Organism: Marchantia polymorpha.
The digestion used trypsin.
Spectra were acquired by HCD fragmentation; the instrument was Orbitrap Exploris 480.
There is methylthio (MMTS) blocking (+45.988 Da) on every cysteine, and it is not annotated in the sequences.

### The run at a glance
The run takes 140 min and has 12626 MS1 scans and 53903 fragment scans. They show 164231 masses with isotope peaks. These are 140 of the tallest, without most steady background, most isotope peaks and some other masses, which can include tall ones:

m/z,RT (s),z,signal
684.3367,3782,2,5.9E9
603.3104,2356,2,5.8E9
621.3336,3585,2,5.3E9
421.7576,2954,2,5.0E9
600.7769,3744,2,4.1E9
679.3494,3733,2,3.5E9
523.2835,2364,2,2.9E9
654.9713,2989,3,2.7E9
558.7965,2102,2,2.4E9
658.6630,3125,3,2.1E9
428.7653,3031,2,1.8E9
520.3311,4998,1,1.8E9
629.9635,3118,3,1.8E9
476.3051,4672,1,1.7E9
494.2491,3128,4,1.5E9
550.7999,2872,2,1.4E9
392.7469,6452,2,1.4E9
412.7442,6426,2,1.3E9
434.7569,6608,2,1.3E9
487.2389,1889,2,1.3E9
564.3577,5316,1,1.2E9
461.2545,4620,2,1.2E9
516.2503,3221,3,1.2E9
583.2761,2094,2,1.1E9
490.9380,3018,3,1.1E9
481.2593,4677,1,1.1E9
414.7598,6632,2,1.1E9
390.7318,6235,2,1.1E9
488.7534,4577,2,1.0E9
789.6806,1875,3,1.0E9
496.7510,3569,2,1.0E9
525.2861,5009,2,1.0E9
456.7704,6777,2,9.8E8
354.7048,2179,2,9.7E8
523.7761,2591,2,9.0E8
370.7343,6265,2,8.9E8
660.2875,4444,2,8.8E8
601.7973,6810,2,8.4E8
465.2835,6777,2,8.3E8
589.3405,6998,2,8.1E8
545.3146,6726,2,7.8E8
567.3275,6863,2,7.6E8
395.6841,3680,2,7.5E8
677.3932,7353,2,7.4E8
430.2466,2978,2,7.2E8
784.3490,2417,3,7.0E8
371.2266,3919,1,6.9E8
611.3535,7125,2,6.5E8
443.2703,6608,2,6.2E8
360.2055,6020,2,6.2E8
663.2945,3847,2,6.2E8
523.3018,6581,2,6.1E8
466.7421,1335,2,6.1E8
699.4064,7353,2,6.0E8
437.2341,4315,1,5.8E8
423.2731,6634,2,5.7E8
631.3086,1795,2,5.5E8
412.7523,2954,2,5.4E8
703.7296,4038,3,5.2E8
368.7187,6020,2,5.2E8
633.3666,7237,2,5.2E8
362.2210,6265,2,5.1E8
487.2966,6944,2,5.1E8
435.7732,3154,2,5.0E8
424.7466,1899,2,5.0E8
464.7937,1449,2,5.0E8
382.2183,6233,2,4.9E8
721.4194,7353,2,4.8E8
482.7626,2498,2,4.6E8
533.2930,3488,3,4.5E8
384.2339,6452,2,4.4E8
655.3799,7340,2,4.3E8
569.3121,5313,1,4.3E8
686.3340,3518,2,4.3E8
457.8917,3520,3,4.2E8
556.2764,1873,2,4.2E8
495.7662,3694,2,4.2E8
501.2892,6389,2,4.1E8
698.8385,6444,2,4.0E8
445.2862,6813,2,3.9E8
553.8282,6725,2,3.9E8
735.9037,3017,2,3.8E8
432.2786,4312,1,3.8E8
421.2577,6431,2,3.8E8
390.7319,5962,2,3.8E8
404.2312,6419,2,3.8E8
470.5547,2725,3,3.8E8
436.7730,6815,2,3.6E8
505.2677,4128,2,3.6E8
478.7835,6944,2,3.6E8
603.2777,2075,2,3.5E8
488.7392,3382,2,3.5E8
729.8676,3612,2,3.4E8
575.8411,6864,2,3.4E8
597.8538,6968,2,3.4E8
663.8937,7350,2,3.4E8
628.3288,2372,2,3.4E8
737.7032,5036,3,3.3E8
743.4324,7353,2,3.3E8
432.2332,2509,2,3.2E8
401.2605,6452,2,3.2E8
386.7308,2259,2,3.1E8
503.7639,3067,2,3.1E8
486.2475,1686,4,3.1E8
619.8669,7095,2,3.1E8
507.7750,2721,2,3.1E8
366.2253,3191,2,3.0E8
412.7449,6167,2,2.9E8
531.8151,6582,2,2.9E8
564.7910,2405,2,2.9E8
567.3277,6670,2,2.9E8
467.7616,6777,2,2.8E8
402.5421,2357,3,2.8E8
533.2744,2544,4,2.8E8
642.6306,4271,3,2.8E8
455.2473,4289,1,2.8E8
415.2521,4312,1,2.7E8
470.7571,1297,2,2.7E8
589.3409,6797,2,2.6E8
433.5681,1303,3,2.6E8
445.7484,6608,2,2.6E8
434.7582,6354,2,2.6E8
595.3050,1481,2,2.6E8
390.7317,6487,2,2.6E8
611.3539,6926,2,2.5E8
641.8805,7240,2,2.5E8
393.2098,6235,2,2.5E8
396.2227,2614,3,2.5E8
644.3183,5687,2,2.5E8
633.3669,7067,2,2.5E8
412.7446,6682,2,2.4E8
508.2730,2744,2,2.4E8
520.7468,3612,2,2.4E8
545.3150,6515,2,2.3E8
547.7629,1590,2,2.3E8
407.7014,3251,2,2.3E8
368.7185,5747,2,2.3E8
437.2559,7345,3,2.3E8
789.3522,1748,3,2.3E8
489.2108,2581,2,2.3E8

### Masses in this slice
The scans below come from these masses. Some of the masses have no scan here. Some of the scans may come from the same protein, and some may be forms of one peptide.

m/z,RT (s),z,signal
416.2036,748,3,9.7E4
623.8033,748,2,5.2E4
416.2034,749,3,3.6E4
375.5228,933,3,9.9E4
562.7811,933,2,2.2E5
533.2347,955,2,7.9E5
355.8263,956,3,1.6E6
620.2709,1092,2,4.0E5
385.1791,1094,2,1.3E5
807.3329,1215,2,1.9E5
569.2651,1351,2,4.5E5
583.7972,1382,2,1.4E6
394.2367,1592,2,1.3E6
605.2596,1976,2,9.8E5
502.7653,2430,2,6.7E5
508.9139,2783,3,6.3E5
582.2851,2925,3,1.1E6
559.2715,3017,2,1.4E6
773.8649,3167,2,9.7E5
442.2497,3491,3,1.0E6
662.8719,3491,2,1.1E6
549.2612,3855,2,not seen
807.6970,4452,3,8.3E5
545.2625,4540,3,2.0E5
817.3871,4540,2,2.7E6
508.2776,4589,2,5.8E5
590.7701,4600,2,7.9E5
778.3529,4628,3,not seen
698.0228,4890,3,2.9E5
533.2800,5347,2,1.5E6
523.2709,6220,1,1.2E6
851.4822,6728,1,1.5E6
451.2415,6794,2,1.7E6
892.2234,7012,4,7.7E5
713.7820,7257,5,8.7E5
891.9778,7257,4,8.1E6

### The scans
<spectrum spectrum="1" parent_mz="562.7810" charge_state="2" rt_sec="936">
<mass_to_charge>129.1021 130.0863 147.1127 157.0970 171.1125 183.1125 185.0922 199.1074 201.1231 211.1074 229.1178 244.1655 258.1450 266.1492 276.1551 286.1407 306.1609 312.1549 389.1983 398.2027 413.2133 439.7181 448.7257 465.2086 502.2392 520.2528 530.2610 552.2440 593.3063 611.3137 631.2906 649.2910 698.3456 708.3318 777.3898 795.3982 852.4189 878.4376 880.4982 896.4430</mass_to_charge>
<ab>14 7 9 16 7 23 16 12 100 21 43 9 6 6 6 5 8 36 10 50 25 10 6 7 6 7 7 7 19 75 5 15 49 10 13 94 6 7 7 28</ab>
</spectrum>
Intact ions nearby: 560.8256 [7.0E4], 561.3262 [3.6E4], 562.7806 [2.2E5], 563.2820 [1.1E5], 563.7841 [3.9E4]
Assignment: EVTPSPTHEK [firm, 99%]
Protein: Uncharacterized protein (MARPO_0081s0068, A0A2R6WKH0)
Peak annotations:
  147.11 y1
  276.16 y2
  413.21 y3
  306.16 y5++
  698.35 y6
  795.40 y7
  398.20 y7++
  896.44 y8
  448.73 y8++
  229.12 b2
  129.10 y1-H2O
  130.09 y1-NH3
  258.15 y2-H2O
  593.31 y5-H2O
  777.39 y7-H2O
  389.20 y7-H2O++
  878.44 y8-H2O
  439.72 y8-H2O++
  211.11 b2-H2O
  312.15 b3-H2O
  201.12 a2
  157.10 PS-CO internal
  171.11 TP-CO internal
  185.09 PS internal
  199.11 TP internal
  286.14 TPS internal
  465.21 PTHE internal
  520.25 PSPTH internal
  649.29 PSPTHE internal

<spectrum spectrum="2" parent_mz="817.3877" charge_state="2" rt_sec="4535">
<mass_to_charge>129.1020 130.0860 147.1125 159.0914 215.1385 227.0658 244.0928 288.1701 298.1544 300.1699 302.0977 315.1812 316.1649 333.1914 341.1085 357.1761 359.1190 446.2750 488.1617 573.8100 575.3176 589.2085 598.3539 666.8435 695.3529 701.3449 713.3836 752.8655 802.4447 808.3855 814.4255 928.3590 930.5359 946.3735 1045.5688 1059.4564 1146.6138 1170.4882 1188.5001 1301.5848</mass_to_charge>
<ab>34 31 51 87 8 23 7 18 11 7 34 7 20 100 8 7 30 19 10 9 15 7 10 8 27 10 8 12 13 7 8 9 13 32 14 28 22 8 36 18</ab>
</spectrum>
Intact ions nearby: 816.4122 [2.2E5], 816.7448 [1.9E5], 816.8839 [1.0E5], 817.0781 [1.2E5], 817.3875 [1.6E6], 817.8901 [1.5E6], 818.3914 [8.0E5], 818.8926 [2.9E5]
Assignment: [Acetyl]-SDGGETDKNIEIWK [firm, 99%]
Protein: eRF1/Pelota-like N-terminal domain-containing protein (Mp_3g07100, A0AAF6AY83)
Peak annotations:
  147.11 y1
  333.19 y2
  446.28 y3
  575.32 y4
  802.44 y6
  930.54 y7
  1045.57 y8
  1146.61 y9
  573.81 y9++
  666.84 y11++
  695.35 y12++
  752.87 y13++
  302.10 b3
  359.12 b4
  488.16 b5
  589.21 b6
  946.37 b9
  1059.46 b10
  1188.50 b11
  1301.58 b12
  129.10 y1-H2O
  130.09 y1-NH3
  315.18 y2-H2O
  316.16 y2-NH3
  227.07 b2-H2O
  341.11 b4-H2O
  928.36 b9-H2O
  1170.49 b11-H2O
  808.39 precursor-H2O++
  244.09 GGE internal
  300.17 IW internal
  357.18 NIE internal
  159.09 imm W

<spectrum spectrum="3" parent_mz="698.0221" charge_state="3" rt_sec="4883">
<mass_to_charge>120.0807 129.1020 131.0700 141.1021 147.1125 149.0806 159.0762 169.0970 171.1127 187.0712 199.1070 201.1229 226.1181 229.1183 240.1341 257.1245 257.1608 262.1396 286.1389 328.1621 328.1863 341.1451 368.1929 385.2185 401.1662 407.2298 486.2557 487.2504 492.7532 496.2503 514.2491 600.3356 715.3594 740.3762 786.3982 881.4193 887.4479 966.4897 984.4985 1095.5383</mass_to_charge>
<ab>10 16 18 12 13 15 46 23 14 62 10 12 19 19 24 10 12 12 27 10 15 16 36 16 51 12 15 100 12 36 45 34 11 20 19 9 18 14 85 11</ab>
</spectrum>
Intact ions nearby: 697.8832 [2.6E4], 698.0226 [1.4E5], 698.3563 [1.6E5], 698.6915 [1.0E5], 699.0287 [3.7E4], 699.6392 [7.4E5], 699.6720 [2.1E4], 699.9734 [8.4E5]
Assignment: DAVDIVPAAQQPTADLPQDK [firm, 99%]
Protein: Uncharacterized protein (MARPO_0081s0068, A0A2R6WKH0)
Peak annotations:
  147.11 y1
  262.14 y2
  487.25 y4
  600.34 y5
  715.36 y6
  786.40 y7
  887.45 y8
  984.50 y9
  492.75 y9++
  740.38 y14++
  187.07 b2
  286.14 b3
  401.17 b4
  514.25 b5
  129.10 y1-H2O
  966.49 y9-H2O
  1095.54 y10-NH3
  159.08 a2
  486.26 a5
  141.10 PA-CO internal
  169.10 PA internal
  171.11 AV internal
  199.11 PT internal
  201.12 DI-CO internal
  226.12 QP internal
  229.12 DI internal
  240.13 PAA internal
  257.12 QQ internal
  328.16 AQQ internal
  328.19 VDI internal
  341.15 PQD internal
  368.19 PAAQ internal
  496.25 PAAQQ internal

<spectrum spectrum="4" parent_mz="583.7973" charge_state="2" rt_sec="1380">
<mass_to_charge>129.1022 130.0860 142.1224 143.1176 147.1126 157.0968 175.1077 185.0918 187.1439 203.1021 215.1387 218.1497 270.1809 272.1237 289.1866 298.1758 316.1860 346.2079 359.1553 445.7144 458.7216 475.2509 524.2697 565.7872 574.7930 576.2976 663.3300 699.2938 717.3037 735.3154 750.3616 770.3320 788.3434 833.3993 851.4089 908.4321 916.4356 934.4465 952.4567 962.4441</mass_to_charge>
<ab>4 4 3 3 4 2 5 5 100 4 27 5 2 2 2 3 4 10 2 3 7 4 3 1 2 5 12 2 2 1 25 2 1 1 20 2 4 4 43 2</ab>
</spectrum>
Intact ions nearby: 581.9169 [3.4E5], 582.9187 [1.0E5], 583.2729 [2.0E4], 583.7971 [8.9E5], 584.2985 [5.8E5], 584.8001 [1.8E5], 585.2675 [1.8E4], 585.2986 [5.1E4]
Assignment: TLTTSSTEGAAK [firm, 99%]
Protein: Uncharacterized protein (AXG93_223s1080, A0A176W730)
Peak annotations:
  147.11 y1
  218.15 y2
  289.19 y3
  346.21 y4
  475.25 y5
  576.30 y6
  663.33 y7
  750.36 y8
  851.41 y9
  952.46 y10
  215.14 b2
  316.19 b3
  129.10 y1-H2O
  130.09 y1-NH3
  833.40 y9-H2O
  934.45 y10-H2O
  524.27 y11-H2O++
  298.18 b3-H2O
  187.14 a2
  574.79 precursor-H2O++
  175.11 TT-CO internal
  185.09 TT-H2O internal
  203.10 TT internal
  359.16 TEGA internal

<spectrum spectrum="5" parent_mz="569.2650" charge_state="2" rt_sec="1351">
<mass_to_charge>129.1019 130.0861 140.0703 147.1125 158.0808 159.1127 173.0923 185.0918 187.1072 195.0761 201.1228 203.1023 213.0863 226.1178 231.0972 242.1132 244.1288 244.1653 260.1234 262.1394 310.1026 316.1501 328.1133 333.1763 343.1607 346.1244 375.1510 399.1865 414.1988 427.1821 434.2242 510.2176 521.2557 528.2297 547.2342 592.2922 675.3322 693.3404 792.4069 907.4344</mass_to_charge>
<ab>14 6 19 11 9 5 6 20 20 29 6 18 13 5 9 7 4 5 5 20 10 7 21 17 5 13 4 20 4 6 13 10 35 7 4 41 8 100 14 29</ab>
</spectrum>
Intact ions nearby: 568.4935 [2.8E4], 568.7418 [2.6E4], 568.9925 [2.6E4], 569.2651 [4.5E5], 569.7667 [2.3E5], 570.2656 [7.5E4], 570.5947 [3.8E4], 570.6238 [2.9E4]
Assignment: ETDVTASTADK [firm, 99%]
Protein: Uncharacterized protein (MARPO_0081s0068, A0A2R6WKH0)
Peak annotations:
  147.11 y1
  262.14 y2
  333.18 y3
  434.22 y4
  521.26 y5
  592.29 y6
  693.34 y7
  792.41 y8
  907.43 y9
  231.10 b2
  346.12 b3
  129.10 y1-H2O
  130.09 y1-NH3
  244.13 y2-H2O
  316.15 y3-NH3
  675.33 y7-H2O
  213.09 b2-H2O
  328.11 b3-H2O
  427.18 b4-H2O
  528.23 b5-H2O
  203.10 a2
  173.09 TA internal
  201.12 VT internal
  242.11 TAS-H2O internal
  260.12 TAS internal
  375.15 STAD internal

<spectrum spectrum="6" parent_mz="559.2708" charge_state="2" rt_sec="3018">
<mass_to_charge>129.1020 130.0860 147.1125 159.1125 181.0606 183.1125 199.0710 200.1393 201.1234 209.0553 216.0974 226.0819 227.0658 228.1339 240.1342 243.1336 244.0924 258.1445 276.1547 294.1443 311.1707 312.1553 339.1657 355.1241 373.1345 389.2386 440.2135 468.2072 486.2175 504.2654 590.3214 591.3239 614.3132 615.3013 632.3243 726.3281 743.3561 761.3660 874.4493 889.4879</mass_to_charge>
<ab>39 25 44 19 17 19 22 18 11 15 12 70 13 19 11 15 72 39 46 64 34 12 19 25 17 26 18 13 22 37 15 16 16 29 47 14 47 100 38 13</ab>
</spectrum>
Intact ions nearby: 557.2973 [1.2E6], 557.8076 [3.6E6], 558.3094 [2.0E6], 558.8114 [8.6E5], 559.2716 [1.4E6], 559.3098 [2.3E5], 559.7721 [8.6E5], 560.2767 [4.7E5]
Assignment: ENIEQDIEK [firm, 99%]
Protein: Uncharacterized protein (Mp_1g02450, A0AAF6AKQ7)
Peak annotations:
  147.11 y1
  276.15 y2
  389.24 y3
  504.27 y4
  632.32 y5
  761.37 y6
  874.45 y7
  244.09 b2
  486.22 b4
  129.10 y1-H2O
  130.09 y1-NH3
  258.14 y2-H2O
  614.31 y5-H2O
  615.30 y5-NH3
  743.36 y6-H2O
  226.08 b2-H2O
  227.07 b2-NH3
  339.17 b3-H2O
  468.21 b4-H2O
  216.10 a2
  200.14 NI-CO internal
  228.13 NI internal
  243.13 IE internal
  355.12 EQD-H2O internal
  373.13 EQD internal

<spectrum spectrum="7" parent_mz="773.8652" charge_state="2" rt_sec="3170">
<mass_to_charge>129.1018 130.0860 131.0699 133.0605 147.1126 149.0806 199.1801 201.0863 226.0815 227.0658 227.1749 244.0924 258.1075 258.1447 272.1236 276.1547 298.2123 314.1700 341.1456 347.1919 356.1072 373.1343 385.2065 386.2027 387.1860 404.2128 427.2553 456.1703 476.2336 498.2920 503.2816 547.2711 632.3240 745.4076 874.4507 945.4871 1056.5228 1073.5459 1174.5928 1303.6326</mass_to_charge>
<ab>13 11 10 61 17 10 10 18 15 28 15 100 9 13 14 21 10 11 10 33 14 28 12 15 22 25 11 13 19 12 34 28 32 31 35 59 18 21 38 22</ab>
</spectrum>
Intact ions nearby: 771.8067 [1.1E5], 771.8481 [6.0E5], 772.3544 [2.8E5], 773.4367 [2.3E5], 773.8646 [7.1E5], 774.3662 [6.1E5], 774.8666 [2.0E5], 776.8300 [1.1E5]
Assignment: DQETQAELEVQEK [firm, 99%]
Protein: eRF1/Pelota-like N-terminal domain-containing protein (Mp_3g07100, A0AAF6AY83)
Peak annotations:
  147.11 y1
  276.15 y2
  404.21 y3
  503.28 y4
  632.32 y5
  745.41 y6
  874.45 y7
  945.49 y8
  1073.55 y9
  1174.59 y10
  1303.63 y11
  244.09 b2
  373.13 b3
  129.10 y1-H2O
  130.09 y1-NH3
  258.14 y2-H2O
  386.20 y3-H2O
  387.19 y3-NH3
  1056.52 y9-NH3
  226.08 b2-H2O
  227.07 b2-NH3
  356.11 b3-NH3
  456.17 b4-H2O
  201.09 AE internal
  258.11 QE internal
  314.17 AEL internal

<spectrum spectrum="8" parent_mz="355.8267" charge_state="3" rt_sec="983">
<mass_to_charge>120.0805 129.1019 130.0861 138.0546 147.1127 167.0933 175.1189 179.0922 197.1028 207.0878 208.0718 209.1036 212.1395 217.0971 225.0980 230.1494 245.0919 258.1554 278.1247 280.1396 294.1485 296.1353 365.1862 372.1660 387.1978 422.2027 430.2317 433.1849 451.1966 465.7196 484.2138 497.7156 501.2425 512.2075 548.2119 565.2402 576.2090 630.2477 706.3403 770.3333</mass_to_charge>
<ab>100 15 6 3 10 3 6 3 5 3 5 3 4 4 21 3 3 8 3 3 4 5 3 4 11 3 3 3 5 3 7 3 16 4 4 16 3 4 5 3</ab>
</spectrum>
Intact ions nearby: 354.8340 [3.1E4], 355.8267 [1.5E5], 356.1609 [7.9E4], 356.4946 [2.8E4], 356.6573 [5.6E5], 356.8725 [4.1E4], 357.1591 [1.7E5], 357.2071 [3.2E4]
Assignment: ASHFEEAM[Oxidation]K [firm, 98%]
Protein: Uncharacterized protein (Mp_1g02450, A0AAF6AKQ7)
Peak annotations:
  147.11 y1
  294.15 y2
  365.19 y3
  770.33 y6
  497.72 y8++
  296.14 b3
  129.10 y1-H2O
  130.09 y1-NH3
  230.15 y2-CH4SO
  430.23 y4-CH4SO
  706.34 y6-CH4SO
  465.72 y8-CH4SO++
  278.12 b3-H2O
  197.10 SH-CO internal
  207.09 SH-H2O internal
  225.10 SH internal
  372.17 SHF internal
  120.08 imm F

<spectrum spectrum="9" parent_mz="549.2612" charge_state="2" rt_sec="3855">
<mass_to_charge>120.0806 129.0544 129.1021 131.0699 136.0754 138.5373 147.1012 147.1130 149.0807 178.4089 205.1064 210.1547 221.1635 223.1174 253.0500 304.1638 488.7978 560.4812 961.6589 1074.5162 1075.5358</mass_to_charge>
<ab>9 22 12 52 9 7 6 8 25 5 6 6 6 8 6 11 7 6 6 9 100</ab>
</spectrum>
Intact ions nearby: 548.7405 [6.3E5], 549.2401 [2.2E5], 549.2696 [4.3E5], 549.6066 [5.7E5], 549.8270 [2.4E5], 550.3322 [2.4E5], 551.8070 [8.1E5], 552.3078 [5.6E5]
Assignment: unassigned

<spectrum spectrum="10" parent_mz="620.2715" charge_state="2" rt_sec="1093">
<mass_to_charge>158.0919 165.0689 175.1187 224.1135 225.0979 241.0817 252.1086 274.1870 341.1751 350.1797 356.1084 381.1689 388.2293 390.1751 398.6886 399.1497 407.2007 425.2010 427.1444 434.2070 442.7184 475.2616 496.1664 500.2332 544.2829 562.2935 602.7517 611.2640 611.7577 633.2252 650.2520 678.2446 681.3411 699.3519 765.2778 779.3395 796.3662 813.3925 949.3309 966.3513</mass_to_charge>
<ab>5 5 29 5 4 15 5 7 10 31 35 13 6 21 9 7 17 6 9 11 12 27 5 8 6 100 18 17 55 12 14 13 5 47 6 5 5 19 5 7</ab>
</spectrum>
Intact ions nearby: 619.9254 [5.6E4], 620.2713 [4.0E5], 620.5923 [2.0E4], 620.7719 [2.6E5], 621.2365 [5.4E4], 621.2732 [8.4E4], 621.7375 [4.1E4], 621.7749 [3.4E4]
Assignment: [Gln->pyro-Glu]-QEDANHSSNVR [firm, 99%]
Protein: Uncharacterized protein (AXG93_223s1080, A0A176W730)
Peak annotations:
  175.12 y1
  274.19 y2
  388.23 y3
  475.26 y4
  562.29 y5
  699.35 y6
  350.18 y6++
  813.39 y7
  407.20 y7++
  442.72 y8++
  500.23 y9++
  241.08 b2
  356.11 b3
  427.14 b4
  678.24 b6
  765.28 b7
  966.35 b9
  158.09 y1-NH3
  544.28 y5-H2O
  681.34 y6-H2O
  341.18 y6-H2O++
  796.37 y7-NH3
  398.69 y7-NH3++
  434.21 y8-NH3++
  949.33 b9-NH3
  399.15 a4
  650.25 a6
  611.26 precursor-H2O++
  611.76 precursor-NH3++
  224.11 NH-CO internal
  225.10 HS internal
  252.11 NH internal

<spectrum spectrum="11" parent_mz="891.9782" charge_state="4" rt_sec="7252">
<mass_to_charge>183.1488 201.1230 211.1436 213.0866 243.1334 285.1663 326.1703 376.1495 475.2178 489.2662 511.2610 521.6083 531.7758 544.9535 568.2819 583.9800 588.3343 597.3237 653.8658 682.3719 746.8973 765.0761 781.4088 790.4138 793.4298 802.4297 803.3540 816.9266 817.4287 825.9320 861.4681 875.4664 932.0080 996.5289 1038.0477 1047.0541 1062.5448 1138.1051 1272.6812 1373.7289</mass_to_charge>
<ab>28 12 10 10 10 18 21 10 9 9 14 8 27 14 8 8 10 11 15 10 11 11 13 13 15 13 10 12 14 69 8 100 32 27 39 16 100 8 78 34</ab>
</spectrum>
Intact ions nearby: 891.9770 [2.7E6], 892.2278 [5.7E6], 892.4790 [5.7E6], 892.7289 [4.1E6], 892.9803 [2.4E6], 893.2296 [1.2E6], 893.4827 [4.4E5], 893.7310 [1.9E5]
Assignment: RQPEGPKPGFVLGESAVLETVTPIPYDVVNDLK [firm, 99%]
Protein: 60S ribosomal protein L21 (AXG93_3893s1150, A0A176WA97)
Peak annotations:
  489.27 y4
  588.33 y5
  802.43 y7
  1062.54 y9
  531.78 y9++
  1272.68 y11
  1373.73 y12
  285.17 b2
  511.26 b4
  568.28 b5
  793.43 b7
  597.32 b11++
  653.87 b12++
  682.37 b13++
  746.90 b14++
  790.41 b15++
  825.93 b16++
  875.47 b17++
  583.98 b17+++
  932.01 b18++
  996.53 b19++
  1047.05 b20++
  765.08 b22+++
  781.41 b15-H2O++
  816.93 b16-H2O++
  1038.05 b20-H2O++
  1138.11 b22-H2O++
  183.15 PI-CO internal
  201.12 TV internal
  211.14 PI internal
  243.13 LE internal
  376.15 PYD internal
  475.22 PYDV internal
  817.43 b16-H2O++ M+1

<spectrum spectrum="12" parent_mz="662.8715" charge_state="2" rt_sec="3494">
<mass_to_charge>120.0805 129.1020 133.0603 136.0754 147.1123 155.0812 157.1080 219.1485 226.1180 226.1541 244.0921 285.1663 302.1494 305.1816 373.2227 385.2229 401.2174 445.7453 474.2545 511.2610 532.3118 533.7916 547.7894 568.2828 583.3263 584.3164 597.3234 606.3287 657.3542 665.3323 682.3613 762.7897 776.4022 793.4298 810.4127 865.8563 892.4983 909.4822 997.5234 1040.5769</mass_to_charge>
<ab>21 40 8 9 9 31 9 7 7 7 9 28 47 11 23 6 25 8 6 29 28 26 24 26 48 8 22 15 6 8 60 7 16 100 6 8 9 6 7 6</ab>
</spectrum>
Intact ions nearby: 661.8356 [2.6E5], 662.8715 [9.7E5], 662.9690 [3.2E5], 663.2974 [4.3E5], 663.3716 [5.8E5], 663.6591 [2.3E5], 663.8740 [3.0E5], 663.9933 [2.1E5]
Compared with scan 11, this peptide measures about 2240.16 Da lighter. Recurring here: scan 11's b2, b4, b5, b7 and b11++.
Assignment: RQPEGPKPGFVL [firm, 99%]
Protein: 60S ribosomal protein L21 (AXG93_3893s1150, A0A176WA97)
Peak annotations:
  532.31 y5
  1040.58 y10
  285.17 b2
  511.26 b4
  568.28 b5
  665.33 b6
  793.43 b7
  445.75 b8++
  474.25 b9++
  547.79 b10++
  597.32 b11++
  776.40 b7-NH3
  155.08 GP internal
  226.12 QP internal
  226.15 PK internal
  302.15 PGF internal
  401.22 PGFV internal
  120.08 imm F

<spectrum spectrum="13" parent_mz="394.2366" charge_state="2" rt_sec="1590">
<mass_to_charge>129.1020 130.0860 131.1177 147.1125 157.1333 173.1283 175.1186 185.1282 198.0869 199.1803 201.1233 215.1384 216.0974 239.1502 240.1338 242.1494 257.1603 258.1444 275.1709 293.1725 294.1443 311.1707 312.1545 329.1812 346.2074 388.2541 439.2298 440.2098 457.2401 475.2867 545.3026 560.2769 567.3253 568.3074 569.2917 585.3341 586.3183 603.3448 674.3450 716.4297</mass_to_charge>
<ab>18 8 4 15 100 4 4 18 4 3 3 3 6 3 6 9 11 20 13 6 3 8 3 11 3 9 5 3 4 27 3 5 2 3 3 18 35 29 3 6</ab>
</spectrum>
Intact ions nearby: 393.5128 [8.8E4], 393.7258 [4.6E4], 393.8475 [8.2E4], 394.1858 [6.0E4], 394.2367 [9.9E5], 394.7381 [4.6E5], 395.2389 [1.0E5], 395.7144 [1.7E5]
Assignment: ALQSLQK [firm, 99%]
Protein: Uncharacterized protein (AXG93_223s1080, A0A176W730)
Peak annotations:
  147.11 y1
  275.17 y2
  388.25 y3
  475.29 y4
  603.34 y5
  716.43 y6
  185.13 b2
  129.10 y1-H2O
  130.09 y1-NH3
  257.16 y2-H2O
  258.14 y2-NH3
  585.33 y5-H2O
  586.32 y5-NH3
  293.17 y5-H2O++
  157.13 a2
  173.13 SL-CO internal
  198.09 QS-H2O internal
  201.12 SL internal
  216.10 QS internal
  242.15 LQ internal
  311.17 LQS-H2O internal
  329.18 LQS internal
  457.24 QSLQ internal

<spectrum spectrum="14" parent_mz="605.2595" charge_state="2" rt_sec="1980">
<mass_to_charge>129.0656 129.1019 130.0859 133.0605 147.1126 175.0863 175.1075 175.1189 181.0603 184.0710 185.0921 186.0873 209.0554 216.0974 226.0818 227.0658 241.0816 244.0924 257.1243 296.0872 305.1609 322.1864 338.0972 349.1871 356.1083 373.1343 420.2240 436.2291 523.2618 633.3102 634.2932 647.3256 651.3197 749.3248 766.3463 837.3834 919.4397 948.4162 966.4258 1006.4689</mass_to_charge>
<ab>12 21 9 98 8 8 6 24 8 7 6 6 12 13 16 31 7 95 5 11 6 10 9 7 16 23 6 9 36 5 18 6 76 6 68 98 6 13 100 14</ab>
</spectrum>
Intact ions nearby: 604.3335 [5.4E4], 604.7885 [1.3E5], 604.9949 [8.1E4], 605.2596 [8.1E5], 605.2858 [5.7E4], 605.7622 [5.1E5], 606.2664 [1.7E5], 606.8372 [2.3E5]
Assignment: DQEADQSNFR [firm, 99%]
Protein: eRF1/Pelota-like N-terminal domain-containing protein (Mp_3g07100, A0AAF6AY83)
Peak annotations:
  175.12 y1
  322.19 y2
  436.23 y3
  523.26 y4
  651.32 y5
  766.35 y6
  837.38 y7
  966.43 y8
  244.09 b2
  373.13 b3
  305.16 y2-NH3
  633.31 y5-H2O
  634.29 y5-NH3
  749.32 y6-NH3
  948.42 y8-H2O
  226.08 b2-H2O
  227.07 b2-NH3
  356.11 b3-NH3
  216.10 a2

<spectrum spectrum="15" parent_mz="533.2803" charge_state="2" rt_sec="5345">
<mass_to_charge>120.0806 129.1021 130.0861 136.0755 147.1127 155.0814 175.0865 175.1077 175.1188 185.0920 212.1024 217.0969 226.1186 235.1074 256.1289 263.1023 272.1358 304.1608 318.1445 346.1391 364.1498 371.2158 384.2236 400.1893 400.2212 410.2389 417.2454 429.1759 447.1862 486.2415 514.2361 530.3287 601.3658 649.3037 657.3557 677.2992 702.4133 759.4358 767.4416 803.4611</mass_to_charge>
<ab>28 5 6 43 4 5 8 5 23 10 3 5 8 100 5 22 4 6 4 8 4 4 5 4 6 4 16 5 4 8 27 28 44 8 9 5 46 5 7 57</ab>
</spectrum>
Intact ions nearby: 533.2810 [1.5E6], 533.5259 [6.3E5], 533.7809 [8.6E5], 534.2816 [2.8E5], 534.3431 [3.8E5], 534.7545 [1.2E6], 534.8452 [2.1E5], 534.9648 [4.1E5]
Assignment: DFTTAILER [firm, 99%]
Protein: a variant or close relative of Uncharacterized protein (Mp_1g02450, A0AAF6AKQ7)
Peak annotations:
  175.12 y1
  304.16 y2
  417.25 y3
  530.33 y4
  601.37 y5
  702.41 y6
  803.46 y7
  263.10 b2
  364.15 b3
  400.22 y3-NH3
  346.14 b3-H2O
  447.19 b4-H2O
  235.11 a2
  120.08 imm F

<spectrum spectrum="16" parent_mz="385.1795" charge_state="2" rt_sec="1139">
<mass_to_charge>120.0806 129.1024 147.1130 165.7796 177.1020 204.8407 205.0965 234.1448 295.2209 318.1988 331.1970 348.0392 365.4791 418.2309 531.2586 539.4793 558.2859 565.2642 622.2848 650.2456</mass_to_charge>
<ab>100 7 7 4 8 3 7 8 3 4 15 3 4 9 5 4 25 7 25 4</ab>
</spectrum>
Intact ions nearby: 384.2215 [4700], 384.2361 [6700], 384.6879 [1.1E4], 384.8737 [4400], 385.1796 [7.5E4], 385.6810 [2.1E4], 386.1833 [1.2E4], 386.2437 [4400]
Assignment: FGM[Oxidation]SPSK [firm, 99%]
Protein: Uncharacterized protein (Mp_1g02450, A0AAF6AKQ7)
Peak annotations:
  147.11 y1
  234.14 y2
  331.20 y3
  418.23 y4
  565.26 y5
  622.28 y6
  205.10 b2
  129.10 y1-H2O
  558.29 y6-CH4SO
  177.10 a2
  120.08 imm F

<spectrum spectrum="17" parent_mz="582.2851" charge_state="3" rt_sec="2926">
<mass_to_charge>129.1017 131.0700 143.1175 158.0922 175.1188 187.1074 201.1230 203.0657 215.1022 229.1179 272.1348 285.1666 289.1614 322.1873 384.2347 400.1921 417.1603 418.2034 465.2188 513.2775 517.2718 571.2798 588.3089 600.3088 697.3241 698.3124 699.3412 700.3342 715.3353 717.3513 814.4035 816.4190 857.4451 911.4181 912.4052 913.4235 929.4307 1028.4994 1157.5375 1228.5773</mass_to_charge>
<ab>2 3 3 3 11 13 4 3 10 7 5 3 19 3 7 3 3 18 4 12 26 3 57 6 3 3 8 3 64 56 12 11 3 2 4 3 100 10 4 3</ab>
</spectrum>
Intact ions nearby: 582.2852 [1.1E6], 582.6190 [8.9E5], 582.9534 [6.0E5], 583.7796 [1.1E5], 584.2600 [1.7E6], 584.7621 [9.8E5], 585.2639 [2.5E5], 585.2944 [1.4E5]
Assignment: RQVESDVDVEAVENR [firm, 99%]
Protein: Uncharacterized protein (AXG93_223s1080, A0A176W730)
Peak annotations:
  175.12 y1
  289.16 y2
  418.20 y3
  517.27 y4
  588.31 y5
  717.35 y6
  816.42 y7
  285.17 b2
  384.23 b3
  513.28 b4
  600.31 b5
  715.34 b6
  814.40 b7
  929.43 b8
  465.22 b8++
  1028.50 b9
  1157.54 b10
  1228.58 b11
  158.09 y1-NH3
  272.13 y2-NH3
  400.19 y3-H2O
  571.28 y5-NH3
  699.34 y6-H2O
  697.32 b6-H2O
  698.31 b6-NH3
  911.42 b8-H2O
  912.41 b8-NH3
  187.11 DV-CO internal
  201.12 VE-CO internal
  203.07 SD internal
  215.10 DV internal
  229.12 VE internal
  417.16 SDVD internal

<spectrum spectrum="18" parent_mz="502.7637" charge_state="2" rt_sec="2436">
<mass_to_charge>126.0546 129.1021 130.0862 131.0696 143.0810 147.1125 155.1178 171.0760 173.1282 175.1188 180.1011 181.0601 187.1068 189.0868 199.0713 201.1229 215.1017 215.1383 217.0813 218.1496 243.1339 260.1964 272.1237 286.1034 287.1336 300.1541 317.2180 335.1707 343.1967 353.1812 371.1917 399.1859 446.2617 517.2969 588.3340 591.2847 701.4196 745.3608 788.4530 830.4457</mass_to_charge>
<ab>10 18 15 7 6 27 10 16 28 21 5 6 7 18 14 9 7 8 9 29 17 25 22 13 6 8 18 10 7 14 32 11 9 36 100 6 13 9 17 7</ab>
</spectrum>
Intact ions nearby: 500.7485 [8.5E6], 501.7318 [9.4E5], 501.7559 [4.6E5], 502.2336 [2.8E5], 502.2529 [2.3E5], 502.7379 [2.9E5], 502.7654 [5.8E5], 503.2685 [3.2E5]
Assignment: ESSIAAEVAK [firm, 99%]
Protein: Tubby C-terminal domain-containing protein (AXG93_2752s1470, A0A176VUN4)
Peak annotations:
  147.11 y1
  218.15 y2
  317.22 y3
  446.26 y4
  517.30 y5
  588.33 y6
  701.42 y7
  788.45 y8
  217.08 b2
  129.10 y1-H2O
  130.09 y1-NH3
  201.12 y2-NH3
  199.07 b2-H2O
  286.10 b3-H2O
  399.19 b4-H2O
  189.09 a2
  143.08 AA internal
  272.12 AAE internal
  300.15 AEV internal
  343.20 SIAA internal
  371.19 AAEV internal

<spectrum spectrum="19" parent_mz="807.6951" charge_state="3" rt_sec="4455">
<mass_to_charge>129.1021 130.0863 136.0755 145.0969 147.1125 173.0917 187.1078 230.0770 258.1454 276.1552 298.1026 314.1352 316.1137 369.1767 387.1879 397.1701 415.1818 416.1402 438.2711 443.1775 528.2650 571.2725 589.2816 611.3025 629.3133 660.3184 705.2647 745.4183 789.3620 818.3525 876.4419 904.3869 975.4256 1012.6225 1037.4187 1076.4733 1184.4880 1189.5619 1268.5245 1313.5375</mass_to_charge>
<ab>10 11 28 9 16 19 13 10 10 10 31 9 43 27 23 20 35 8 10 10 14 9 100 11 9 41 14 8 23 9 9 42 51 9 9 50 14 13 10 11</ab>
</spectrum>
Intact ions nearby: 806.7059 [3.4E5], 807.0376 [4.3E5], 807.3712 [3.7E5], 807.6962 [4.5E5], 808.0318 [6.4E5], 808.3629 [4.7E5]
Assignment: EADVITSTADNDLTADEAPSEEK [firm, 99%]
Protein: Uncharacterized protein (MARPO_0081s0068, A0A2R6WKH0)
Peak annotations:
  147.11 y1
  276.16 y2
  589.28 y5
  660.32 y6
  789.36 y7
  904.39 y8
  975.43 y9
  1076.47 y10
  1189.56 y11
  316.11 b3
  415.18 b4
  528.27 b5
  629.31 b6
  129.10 y1-H2O
  130.09 y1-NH3
  258.15 y2-H2O
  387.19 y3-H2O
  571.27 y5-H2O
  298.10 b3-H2O
  397.17 b4-H2O
  611.30 b6-H2O
  173.09 a2
  230.08 DN internal
  314.14 PSE internal
  416.14 ADND internal
  443.18 PSEE internal

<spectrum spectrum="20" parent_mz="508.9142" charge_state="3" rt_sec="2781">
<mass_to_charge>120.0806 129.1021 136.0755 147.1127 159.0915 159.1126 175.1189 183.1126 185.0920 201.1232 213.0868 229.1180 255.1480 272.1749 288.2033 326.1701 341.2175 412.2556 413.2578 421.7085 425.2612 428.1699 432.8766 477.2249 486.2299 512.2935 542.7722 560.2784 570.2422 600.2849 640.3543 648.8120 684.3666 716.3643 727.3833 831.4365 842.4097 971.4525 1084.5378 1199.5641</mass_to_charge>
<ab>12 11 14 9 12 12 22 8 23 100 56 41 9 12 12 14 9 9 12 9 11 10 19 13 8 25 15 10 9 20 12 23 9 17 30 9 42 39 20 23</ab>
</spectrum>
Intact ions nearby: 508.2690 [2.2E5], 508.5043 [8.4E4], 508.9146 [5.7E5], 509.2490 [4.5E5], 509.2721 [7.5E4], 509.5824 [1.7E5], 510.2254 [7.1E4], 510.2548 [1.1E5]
Assignment: VEPDLEDSQSHLR [firm, 99%]
Protein: Uncharacterized protein (AXG93_223s1080, A0A176W730)
Peak annotations:
  175.12 y1
  288.20 y2
  425.26 y3
  512.29 y4
  640.35 y5
  727.38 y6
  842.41 y7
  421.71 y7++
  971.45 y8
  486.23 y8++
  1084.54 y9
  542.77 y9++
  1199.56 y10
  600.28 y10++
  648.81 y11++
  432.88 y11+++
  229.12 b2
  326.17 b3
  477.22 y8-H2O++
  201.12 a2
  185.09 PD-CO internal
  213.09 PD internal
  570.24 PDLED internal

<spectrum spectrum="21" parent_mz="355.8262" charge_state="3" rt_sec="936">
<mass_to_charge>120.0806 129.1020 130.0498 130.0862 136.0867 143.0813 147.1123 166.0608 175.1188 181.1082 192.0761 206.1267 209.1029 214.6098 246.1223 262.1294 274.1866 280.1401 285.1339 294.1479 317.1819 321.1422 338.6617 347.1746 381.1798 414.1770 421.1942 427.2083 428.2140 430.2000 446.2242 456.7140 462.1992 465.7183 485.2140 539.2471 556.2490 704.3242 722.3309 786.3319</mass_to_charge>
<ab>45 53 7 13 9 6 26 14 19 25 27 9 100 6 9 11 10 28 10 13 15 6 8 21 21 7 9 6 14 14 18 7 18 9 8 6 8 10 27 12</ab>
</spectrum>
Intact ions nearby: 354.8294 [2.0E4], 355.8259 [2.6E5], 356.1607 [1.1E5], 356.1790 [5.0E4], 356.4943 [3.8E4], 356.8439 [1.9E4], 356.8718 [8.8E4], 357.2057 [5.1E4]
Assignment: AAHFEESM[Oxidation]K [firm, 99%]
Protein: a variant or close relative of Uncharacterized protein (Mp_1g02450, A0AAF6AKQ7)
Peak annotations:
  147.11 y1
  294.15 y2
  381.18 y3
  786.33 y6
  462.20 y7++
  143.08 b2
  280.14 b3
  427.21 b4
  556.25 b5
  129.10 y1-H2O
  130.09 y1-NH3
  317.18 y3-CH4SO
  446.22 y4-CH4SO
  722.33 y6-CH4SO
  430.20 y7-CH4SO++
  262.13 b3-H2O
  414.18 HFE internal
  485.21 AHFE internal
  120.08 imm F

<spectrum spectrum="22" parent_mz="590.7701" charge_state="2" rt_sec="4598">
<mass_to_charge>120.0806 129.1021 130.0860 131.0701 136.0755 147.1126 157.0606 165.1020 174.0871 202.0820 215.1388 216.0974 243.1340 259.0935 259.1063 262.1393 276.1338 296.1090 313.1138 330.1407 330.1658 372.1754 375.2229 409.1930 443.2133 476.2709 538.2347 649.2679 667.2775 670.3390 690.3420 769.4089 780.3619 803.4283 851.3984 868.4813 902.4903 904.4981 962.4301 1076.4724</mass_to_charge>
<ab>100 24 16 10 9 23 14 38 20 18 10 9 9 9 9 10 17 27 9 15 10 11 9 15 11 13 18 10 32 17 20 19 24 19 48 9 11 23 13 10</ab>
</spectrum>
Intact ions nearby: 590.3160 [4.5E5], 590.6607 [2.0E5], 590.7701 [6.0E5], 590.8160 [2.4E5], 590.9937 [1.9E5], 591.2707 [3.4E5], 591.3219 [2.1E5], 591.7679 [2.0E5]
Assignment: NSQAIEELCK [firm, 99%]
Protein: Uncharacterized protein (AXG93_223s1080, A0A176W730)
Peak annotations:
  147.11 y1
  296.11 y2
  409.19 y3
  538.23 y4
  667.28 y5
  780.36 y6
  851.40 y7
  202.08 b2
  330.14 b3
  129.10 y1-H2O
  130.09 y1-NH3
  649.27 y5-H2O
  962.43 y8-NH3
  313.11 b3-NH3
  174.09 a2
  372.18 IEE internal
  443.21 AIEE internal

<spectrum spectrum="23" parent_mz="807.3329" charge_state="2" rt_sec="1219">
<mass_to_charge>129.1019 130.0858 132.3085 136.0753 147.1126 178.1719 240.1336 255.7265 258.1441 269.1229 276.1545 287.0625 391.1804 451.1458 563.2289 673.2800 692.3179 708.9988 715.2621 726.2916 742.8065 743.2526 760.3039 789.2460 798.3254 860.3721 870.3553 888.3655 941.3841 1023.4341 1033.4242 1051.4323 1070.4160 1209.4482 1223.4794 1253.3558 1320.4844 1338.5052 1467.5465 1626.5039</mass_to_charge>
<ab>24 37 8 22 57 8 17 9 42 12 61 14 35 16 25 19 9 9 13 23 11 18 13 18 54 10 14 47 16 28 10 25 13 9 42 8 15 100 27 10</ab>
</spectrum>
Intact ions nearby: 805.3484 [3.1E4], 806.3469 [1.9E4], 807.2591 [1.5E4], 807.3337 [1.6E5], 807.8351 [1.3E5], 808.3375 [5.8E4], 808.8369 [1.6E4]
Assignment: EREEESQYGDDEK [firm, 99%]
Protein: Uncharacterized protein (AXG93_223s1080, A0A176W730)
Peak annotations:
  147.11 y1
  276.15 y2
  391.18 y3
  563.23 y5
  726.29 y6
  941.38 y8
  1070.42 y9
  742.81 y12++
  673.28 b5
  760.30 b6
  888.37 b7
  1051.43 b8
  1223.48 b10
  1338.51 b11
  1467.55 b12
  129.10 y1-H2O
  130.09 y1-NH3
  258.14 y2-H2O
  269.12 b2-NH3
  870.36 b7-H2O
  1033.42 b8-H2O
  1320.48 b11-H2O
  860.37 a7
  1023.43 a8
  798.33 precursor-H2O++
  451.15 YGDD internal
  136.08 imm Y

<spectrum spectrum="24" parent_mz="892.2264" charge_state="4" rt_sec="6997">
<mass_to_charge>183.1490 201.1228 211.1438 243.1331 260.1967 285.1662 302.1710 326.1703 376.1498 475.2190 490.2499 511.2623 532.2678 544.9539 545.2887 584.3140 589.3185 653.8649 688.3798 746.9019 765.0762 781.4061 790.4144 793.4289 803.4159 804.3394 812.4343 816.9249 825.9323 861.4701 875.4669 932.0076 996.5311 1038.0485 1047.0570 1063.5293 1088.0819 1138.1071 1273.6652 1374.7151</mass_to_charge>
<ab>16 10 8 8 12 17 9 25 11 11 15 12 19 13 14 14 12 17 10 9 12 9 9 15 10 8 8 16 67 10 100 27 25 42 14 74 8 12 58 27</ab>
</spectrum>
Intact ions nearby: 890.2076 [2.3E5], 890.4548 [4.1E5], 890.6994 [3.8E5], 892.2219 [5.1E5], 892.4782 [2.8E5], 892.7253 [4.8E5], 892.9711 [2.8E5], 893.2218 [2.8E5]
Against scan 11, the neutral mass is about 0.99 Da heavier. Recurring here: scan 11's b14++, b15++, b16++, b17++, b18++, b19++, b20++ and b22+++. Shifted by that mass, divided by the ion's charge: that scan's y4 to 490.25, y5 to 589.32, y7 to 803.42, y9 to 1063.53, y9++ to 532.27.
Assignment: RQPEGPKPGFVLGESAVLETVTPIPYDVVN[Deamidated]DLK [good, 95%]
Protein: 60S ribosomal protein L21 (AXG93_3893s1150, A0A176WA97)
Peak annotations:
  260.20 y2
  490.25 y4
  589.32 y5
  688.38 y6
  803.42 y7
  1063.53 y9
  532.27 y9++
  1273.67 y11
  1374.72 y12
  285.17 b2
  511.26 b4
  793.43 b7
  653.86 b12++
  746.90 b14++
  790.41 b15++
  825.93 b16++
  875.47 b17++
  932.01 b18++
  996.53 b19++
  1047.06 b20++
  765.08 b22+++
  781.41 b15-H2O++
  816.92 b16-H2O++
  1038.05 b20-H2O++
  1088.08 b21-NH3++
  1138.11 b22-H2O++
  183.15 PI-CO internal
  201.12 TV internal
  211.14 PI internal
  243.13 LE internal
  302.17 TVT internal
  376.15 PYD internal
  475.22 PYDV internal

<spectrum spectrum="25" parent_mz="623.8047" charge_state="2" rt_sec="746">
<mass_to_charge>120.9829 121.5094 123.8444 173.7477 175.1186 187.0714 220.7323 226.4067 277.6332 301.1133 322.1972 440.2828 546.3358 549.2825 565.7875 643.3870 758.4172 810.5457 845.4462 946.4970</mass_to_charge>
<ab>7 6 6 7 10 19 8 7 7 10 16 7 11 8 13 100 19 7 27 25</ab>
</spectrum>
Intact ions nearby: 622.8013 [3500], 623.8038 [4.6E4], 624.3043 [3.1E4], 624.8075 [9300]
Assignment: GGGETSDPAATKR [firm, 99%]
Protein: Uncharacterized protein (Mp_1g02450, A0AAF6AKQ7)
Peak annotations:
  175.12 y1
  546.34 y5
  643.39 y6
  322.20 y6++
  758.42 y7
  845.45 y8
  946.50 y9
  301.11 b4
  187.07 GE internal

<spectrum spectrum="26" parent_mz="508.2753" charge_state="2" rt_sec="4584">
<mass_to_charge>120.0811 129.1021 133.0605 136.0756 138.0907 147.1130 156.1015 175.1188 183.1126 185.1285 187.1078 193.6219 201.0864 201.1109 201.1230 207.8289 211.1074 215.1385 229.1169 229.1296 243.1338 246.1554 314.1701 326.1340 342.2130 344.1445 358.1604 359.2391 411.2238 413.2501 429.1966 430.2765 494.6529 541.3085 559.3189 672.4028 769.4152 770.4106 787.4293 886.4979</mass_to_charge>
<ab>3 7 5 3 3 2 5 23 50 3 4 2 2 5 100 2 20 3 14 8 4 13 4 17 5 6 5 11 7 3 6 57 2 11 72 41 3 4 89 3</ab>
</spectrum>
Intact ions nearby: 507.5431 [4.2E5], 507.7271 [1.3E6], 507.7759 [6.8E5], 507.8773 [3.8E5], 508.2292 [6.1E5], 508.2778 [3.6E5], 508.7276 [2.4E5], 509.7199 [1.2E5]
Assignment: EVDLEALAR [firm, 99%]
Protein: Uncharacterized protein (Mp_1g02450, A0AAF6AKQ7)
Peak annotations:
  175.12 y1
  246.16 y2
  359.24 y3
  430.28 y4
  559.32 y5
  672.40 y6
  787.43 y7
  886.50 y8
  229.12 b2
  344.14 b3
  229.13 y2-NH3
  342.21 y3-NH3
  413.25 y4-NH3
  541.31 y5-H2O
  769.42 y7-H2O
  211.11 b2-H2O
  326.13 b3-H2O
  201.12 a2
  185.13 AL internal
  201.09 EA internal
  215.14 LE-CO internal
  243.13 LE internal
  314.17 LEA internal
  358.16 DLE internal
  429.20 DLEA internal

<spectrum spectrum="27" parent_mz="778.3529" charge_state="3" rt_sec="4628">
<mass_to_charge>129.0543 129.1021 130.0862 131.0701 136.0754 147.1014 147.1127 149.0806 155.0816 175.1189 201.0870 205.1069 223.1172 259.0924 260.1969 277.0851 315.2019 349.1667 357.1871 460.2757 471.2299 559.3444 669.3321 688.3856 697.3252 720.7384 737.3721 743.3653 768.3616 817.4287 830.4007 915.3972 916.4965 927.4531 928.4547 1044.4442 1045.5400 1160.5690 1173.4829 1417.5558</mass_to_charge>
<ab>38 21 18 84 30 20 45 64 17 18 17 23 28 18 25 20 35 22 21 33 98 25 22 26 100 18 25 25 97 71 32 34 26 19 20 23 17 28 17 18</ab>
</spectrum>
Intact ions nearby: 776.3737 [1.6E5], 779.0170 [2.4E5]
Assignment: RAENPEAM[Oxidation]EEDEVEEVAEIK [firm, 99%]
Protein: Uncharacterized protein (Mp_1g02450, A0AAF6AKQ7)
Peak annotations:
  147.11 y1
  260.20 y2
  460.28 y4
  559.34 y5
  688.39 y6
  817.43 y7
  916.50 y8
  1045.54 y9
  1160.57 y10
  357.19 b3
  471.23 b4
  697.33 b6
  349.17 b6++
  768.36 b7
  915.40 b8
  1044.44 b9
  1173.48 b10
  1417.56 b12
  129.10 y1-H2O
  130.09 y1-NH3
  669.33 a6
  201.09 AE internal
  259.09 EE internal
  277.09 M[Oxidation]E internal

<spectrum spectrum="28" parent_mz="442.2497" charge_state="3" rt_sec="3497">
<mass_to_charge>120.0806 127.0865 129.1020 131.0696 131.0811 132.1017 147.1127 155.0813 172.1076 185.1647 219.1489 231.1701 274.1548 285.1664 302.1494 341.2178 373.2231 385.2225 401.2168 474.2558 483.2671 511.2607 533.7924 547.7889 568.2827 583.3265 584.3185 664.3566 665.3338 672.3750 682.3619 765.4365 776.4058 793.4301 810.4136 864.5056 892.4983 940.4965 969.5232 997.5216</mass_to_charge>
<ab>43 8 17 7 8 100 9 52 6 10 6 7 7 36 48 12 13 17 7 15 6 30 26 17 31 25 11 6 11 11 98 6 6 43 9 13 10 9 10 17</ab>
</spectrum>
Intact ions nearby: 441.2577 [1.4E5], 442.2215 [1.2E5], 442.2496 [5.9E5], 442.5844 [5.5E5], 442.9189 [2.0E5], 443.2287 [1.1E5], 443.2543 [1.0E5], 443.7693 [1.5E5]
The same neutral mass as scan 12, at another charge and at about the same time. Shared peaks include scan 12's b2, b4, b5, b6, b7, b9++ and b10++.
Assignment: RQPEGPKPGFVL [firm, 99%]
Protein: 60S ribosomal protein L21 (AXG93_3893s1150, A0A176WA97)
Peak annotations:
  132.10 y1
  231.17 y2
  285.17 b2
  511.26 b4
  568.28 b5
  665.33 b6
  793.43 b7
  474.26 b9++
  547.79 b10++
  776.41 b7-NH3
  483.27 a4
  765.44 a7
  127.09 GP-CO internal
  155.08 GP internal
  302.15 PGF internal
  401.22 PGFV internal
  120.08 imm F

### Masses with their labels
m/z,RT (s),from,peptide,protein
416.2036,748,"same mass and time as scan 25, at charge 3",GGGETSDPAATKR,Uncharacterized protein (A0AAF6AKQ7)
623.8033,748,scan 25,GGGETSDPAATKR,Uncharacterized protein (A0AAF6AKQ7)
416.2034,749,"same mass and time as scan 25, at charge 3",GGGETSDPAATKR,Uncharacterized protein (A0AAF6AKQ7)
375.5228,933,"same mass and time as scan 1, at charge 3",EVTPSPTHEK,Uncharacterized protein (A0A2R6WKH0)
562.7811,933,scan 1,EVTPSPTHEK,Uncharacterized protein (A0A2R6WKH0)
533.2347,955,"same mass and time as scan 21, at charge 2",AAHFEESM[Oxidation]K,a variant or close relative of Uncharacterized protein (A0AAF6AKQ7)
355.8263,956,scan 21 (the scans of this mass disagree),AAHFEESM[Oxidation]K,a variant or close relative of Uncharacterized protein (A0AAF6AKQ7)
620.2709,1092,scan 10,[Gln->pyro-Glu]-QEDANHSSNVR,Uncharacterized protein (A0A176W730)
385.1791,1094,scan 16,FGM[Oxidation]SPSK,Uncharacterized protein (A0AAF6AKQ7)
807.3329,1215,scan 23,EREEESQYGDDEK,Uncharacterized protein (A0A176W730)
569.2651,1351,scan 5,ETDVTASTADK,Uncharacterized protein (A0A2R6WKH0)
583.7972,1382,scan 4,TLTTSSTEGAAK,Uncharacterized protein (A0A176W730)
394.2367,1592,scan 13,ALQSLQK,Uncharacterized protein (A0A176W730)
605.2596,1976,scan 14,DQEADQSNFR,eRF1/Pelota-like N-terminal domain-containing protein (A0AAF6AY83)
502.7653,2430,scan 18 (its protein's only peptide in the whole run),ESSIAAEVAK,Tubby C-terminal domain-containing protein (A0A176VUN4) (rests on one peptide)
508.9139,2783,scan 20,VEPDLEDSQSHLR,Uncharacterized protein (A0A176W730)
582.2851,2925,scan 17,RQVESDVDVEAVENR,Uncharacterized protein (A0A176W730)
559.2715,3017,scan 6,ENIEQDIEK,Uncharacterized protein (A0AAF6AKQ7)
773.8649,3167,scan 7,DQETQAELEVQEK,eRF1/Pelota-like N-terminal domain-containing protein (A0AAF6AY83)
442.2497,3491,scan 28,RQPEGPKPGFVL,60S ribosomal protein L21 (A0A176WA97)
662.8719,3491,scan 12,RQPEGPKPGFVL,60S ribosomal protein L21 (A0A176WA97)
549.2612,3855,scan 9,unknown,-
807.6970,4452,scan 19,EADVITSTADNDLTADEAPSEEK,Uncharacterized protein (A0A2R6WKH0)
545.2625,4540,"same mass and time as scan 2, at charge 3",[Acetyl]-SDGGETDKNIEIWK,eRF1/Pelota-like N-terminal domain-containing protein (A0AAF6AY83)
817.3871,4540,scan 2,[Acetyl]-SDGGETDKNIEIWK,eRF1/Pelota-like N-terminal domain-containing protein (A0AAF6AY83)
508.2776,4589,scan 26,EVDLEALAR,Uncharacterized protein (A0AAF6AKQ7)
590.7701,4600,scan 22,NSQAIEELCK,Uncharacterized protein (A0A176W730)
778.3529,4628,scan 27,RAENPEAM[Oxidation]EEDEVEEVAEIK,Uncharacterized protein (A0AAF6AKQ7)
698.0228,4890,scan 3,DAVDIVPAAQQPTADLPQDK,Uncharacterized protein (A0A2R6WKH0)
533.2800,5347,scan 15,DFTTAILER,a variant or close relative of Uncharacterized protein (A0AAF6AKQ7)
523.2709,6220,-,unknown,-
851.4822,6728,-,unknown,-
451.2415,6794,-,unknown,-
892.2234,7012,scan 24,RQPEGPKPGFVLGESAVLETVTPIPYDVVN[Deamidated]DLK,60S ribosomal protein L21 (A0A176WA97)
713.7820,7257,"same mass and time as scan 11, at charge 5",RQPEGPKPGFVLGESAVLETVTPIPYDVVNDLK,60S ribosomal protein L21 (A0A176WA97)
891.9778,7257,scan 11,RQPEGPKPGFVLGESAVLETVTPIPYDVVNDLK,60S ribosomal protein L21 (A0A176WA97)

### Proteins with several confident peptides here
- Scans 1, 3, 5 and 19: 4 peptides of Uncharacterized protein (MARPO_0081s0068, A0A2R6WKH0). These scans cover residues 4944-4953, 5086-5105, 6779-6789 and 9707-9729 of its 9934 residues.
- Scans 2, 7 and 14: 3 peptides of eRF1/Pelota-like N-terminal domain-containing protein (Mp_3g07100, A0AAF6AY83). These scans cover residues 2-15 and 350-372 of its 437 residues.
- Scans 4, 10, 13, 17, 20, 22 and 23: 7 peptides of Uncharacterized protein (AXG93_223s1080, A0A176W730). These scans cover residues 115-153, 192-204, 240-246 and 360-381 of its 551 residues.
- Scans 6, 8, 15, 16, 21, 25, 26 and 27: 8 peptides of Uncharacterized protein (Mp_1g02450, A0AAF6AKQ7) or of its close relatives.
- Scans 11, 12, 24 and 28: 2 peptides of 60S ribosomal protein L21 (AXG93_3893s1150, A0A176WA97). These scans cover residues 130-162 of its 165 residues.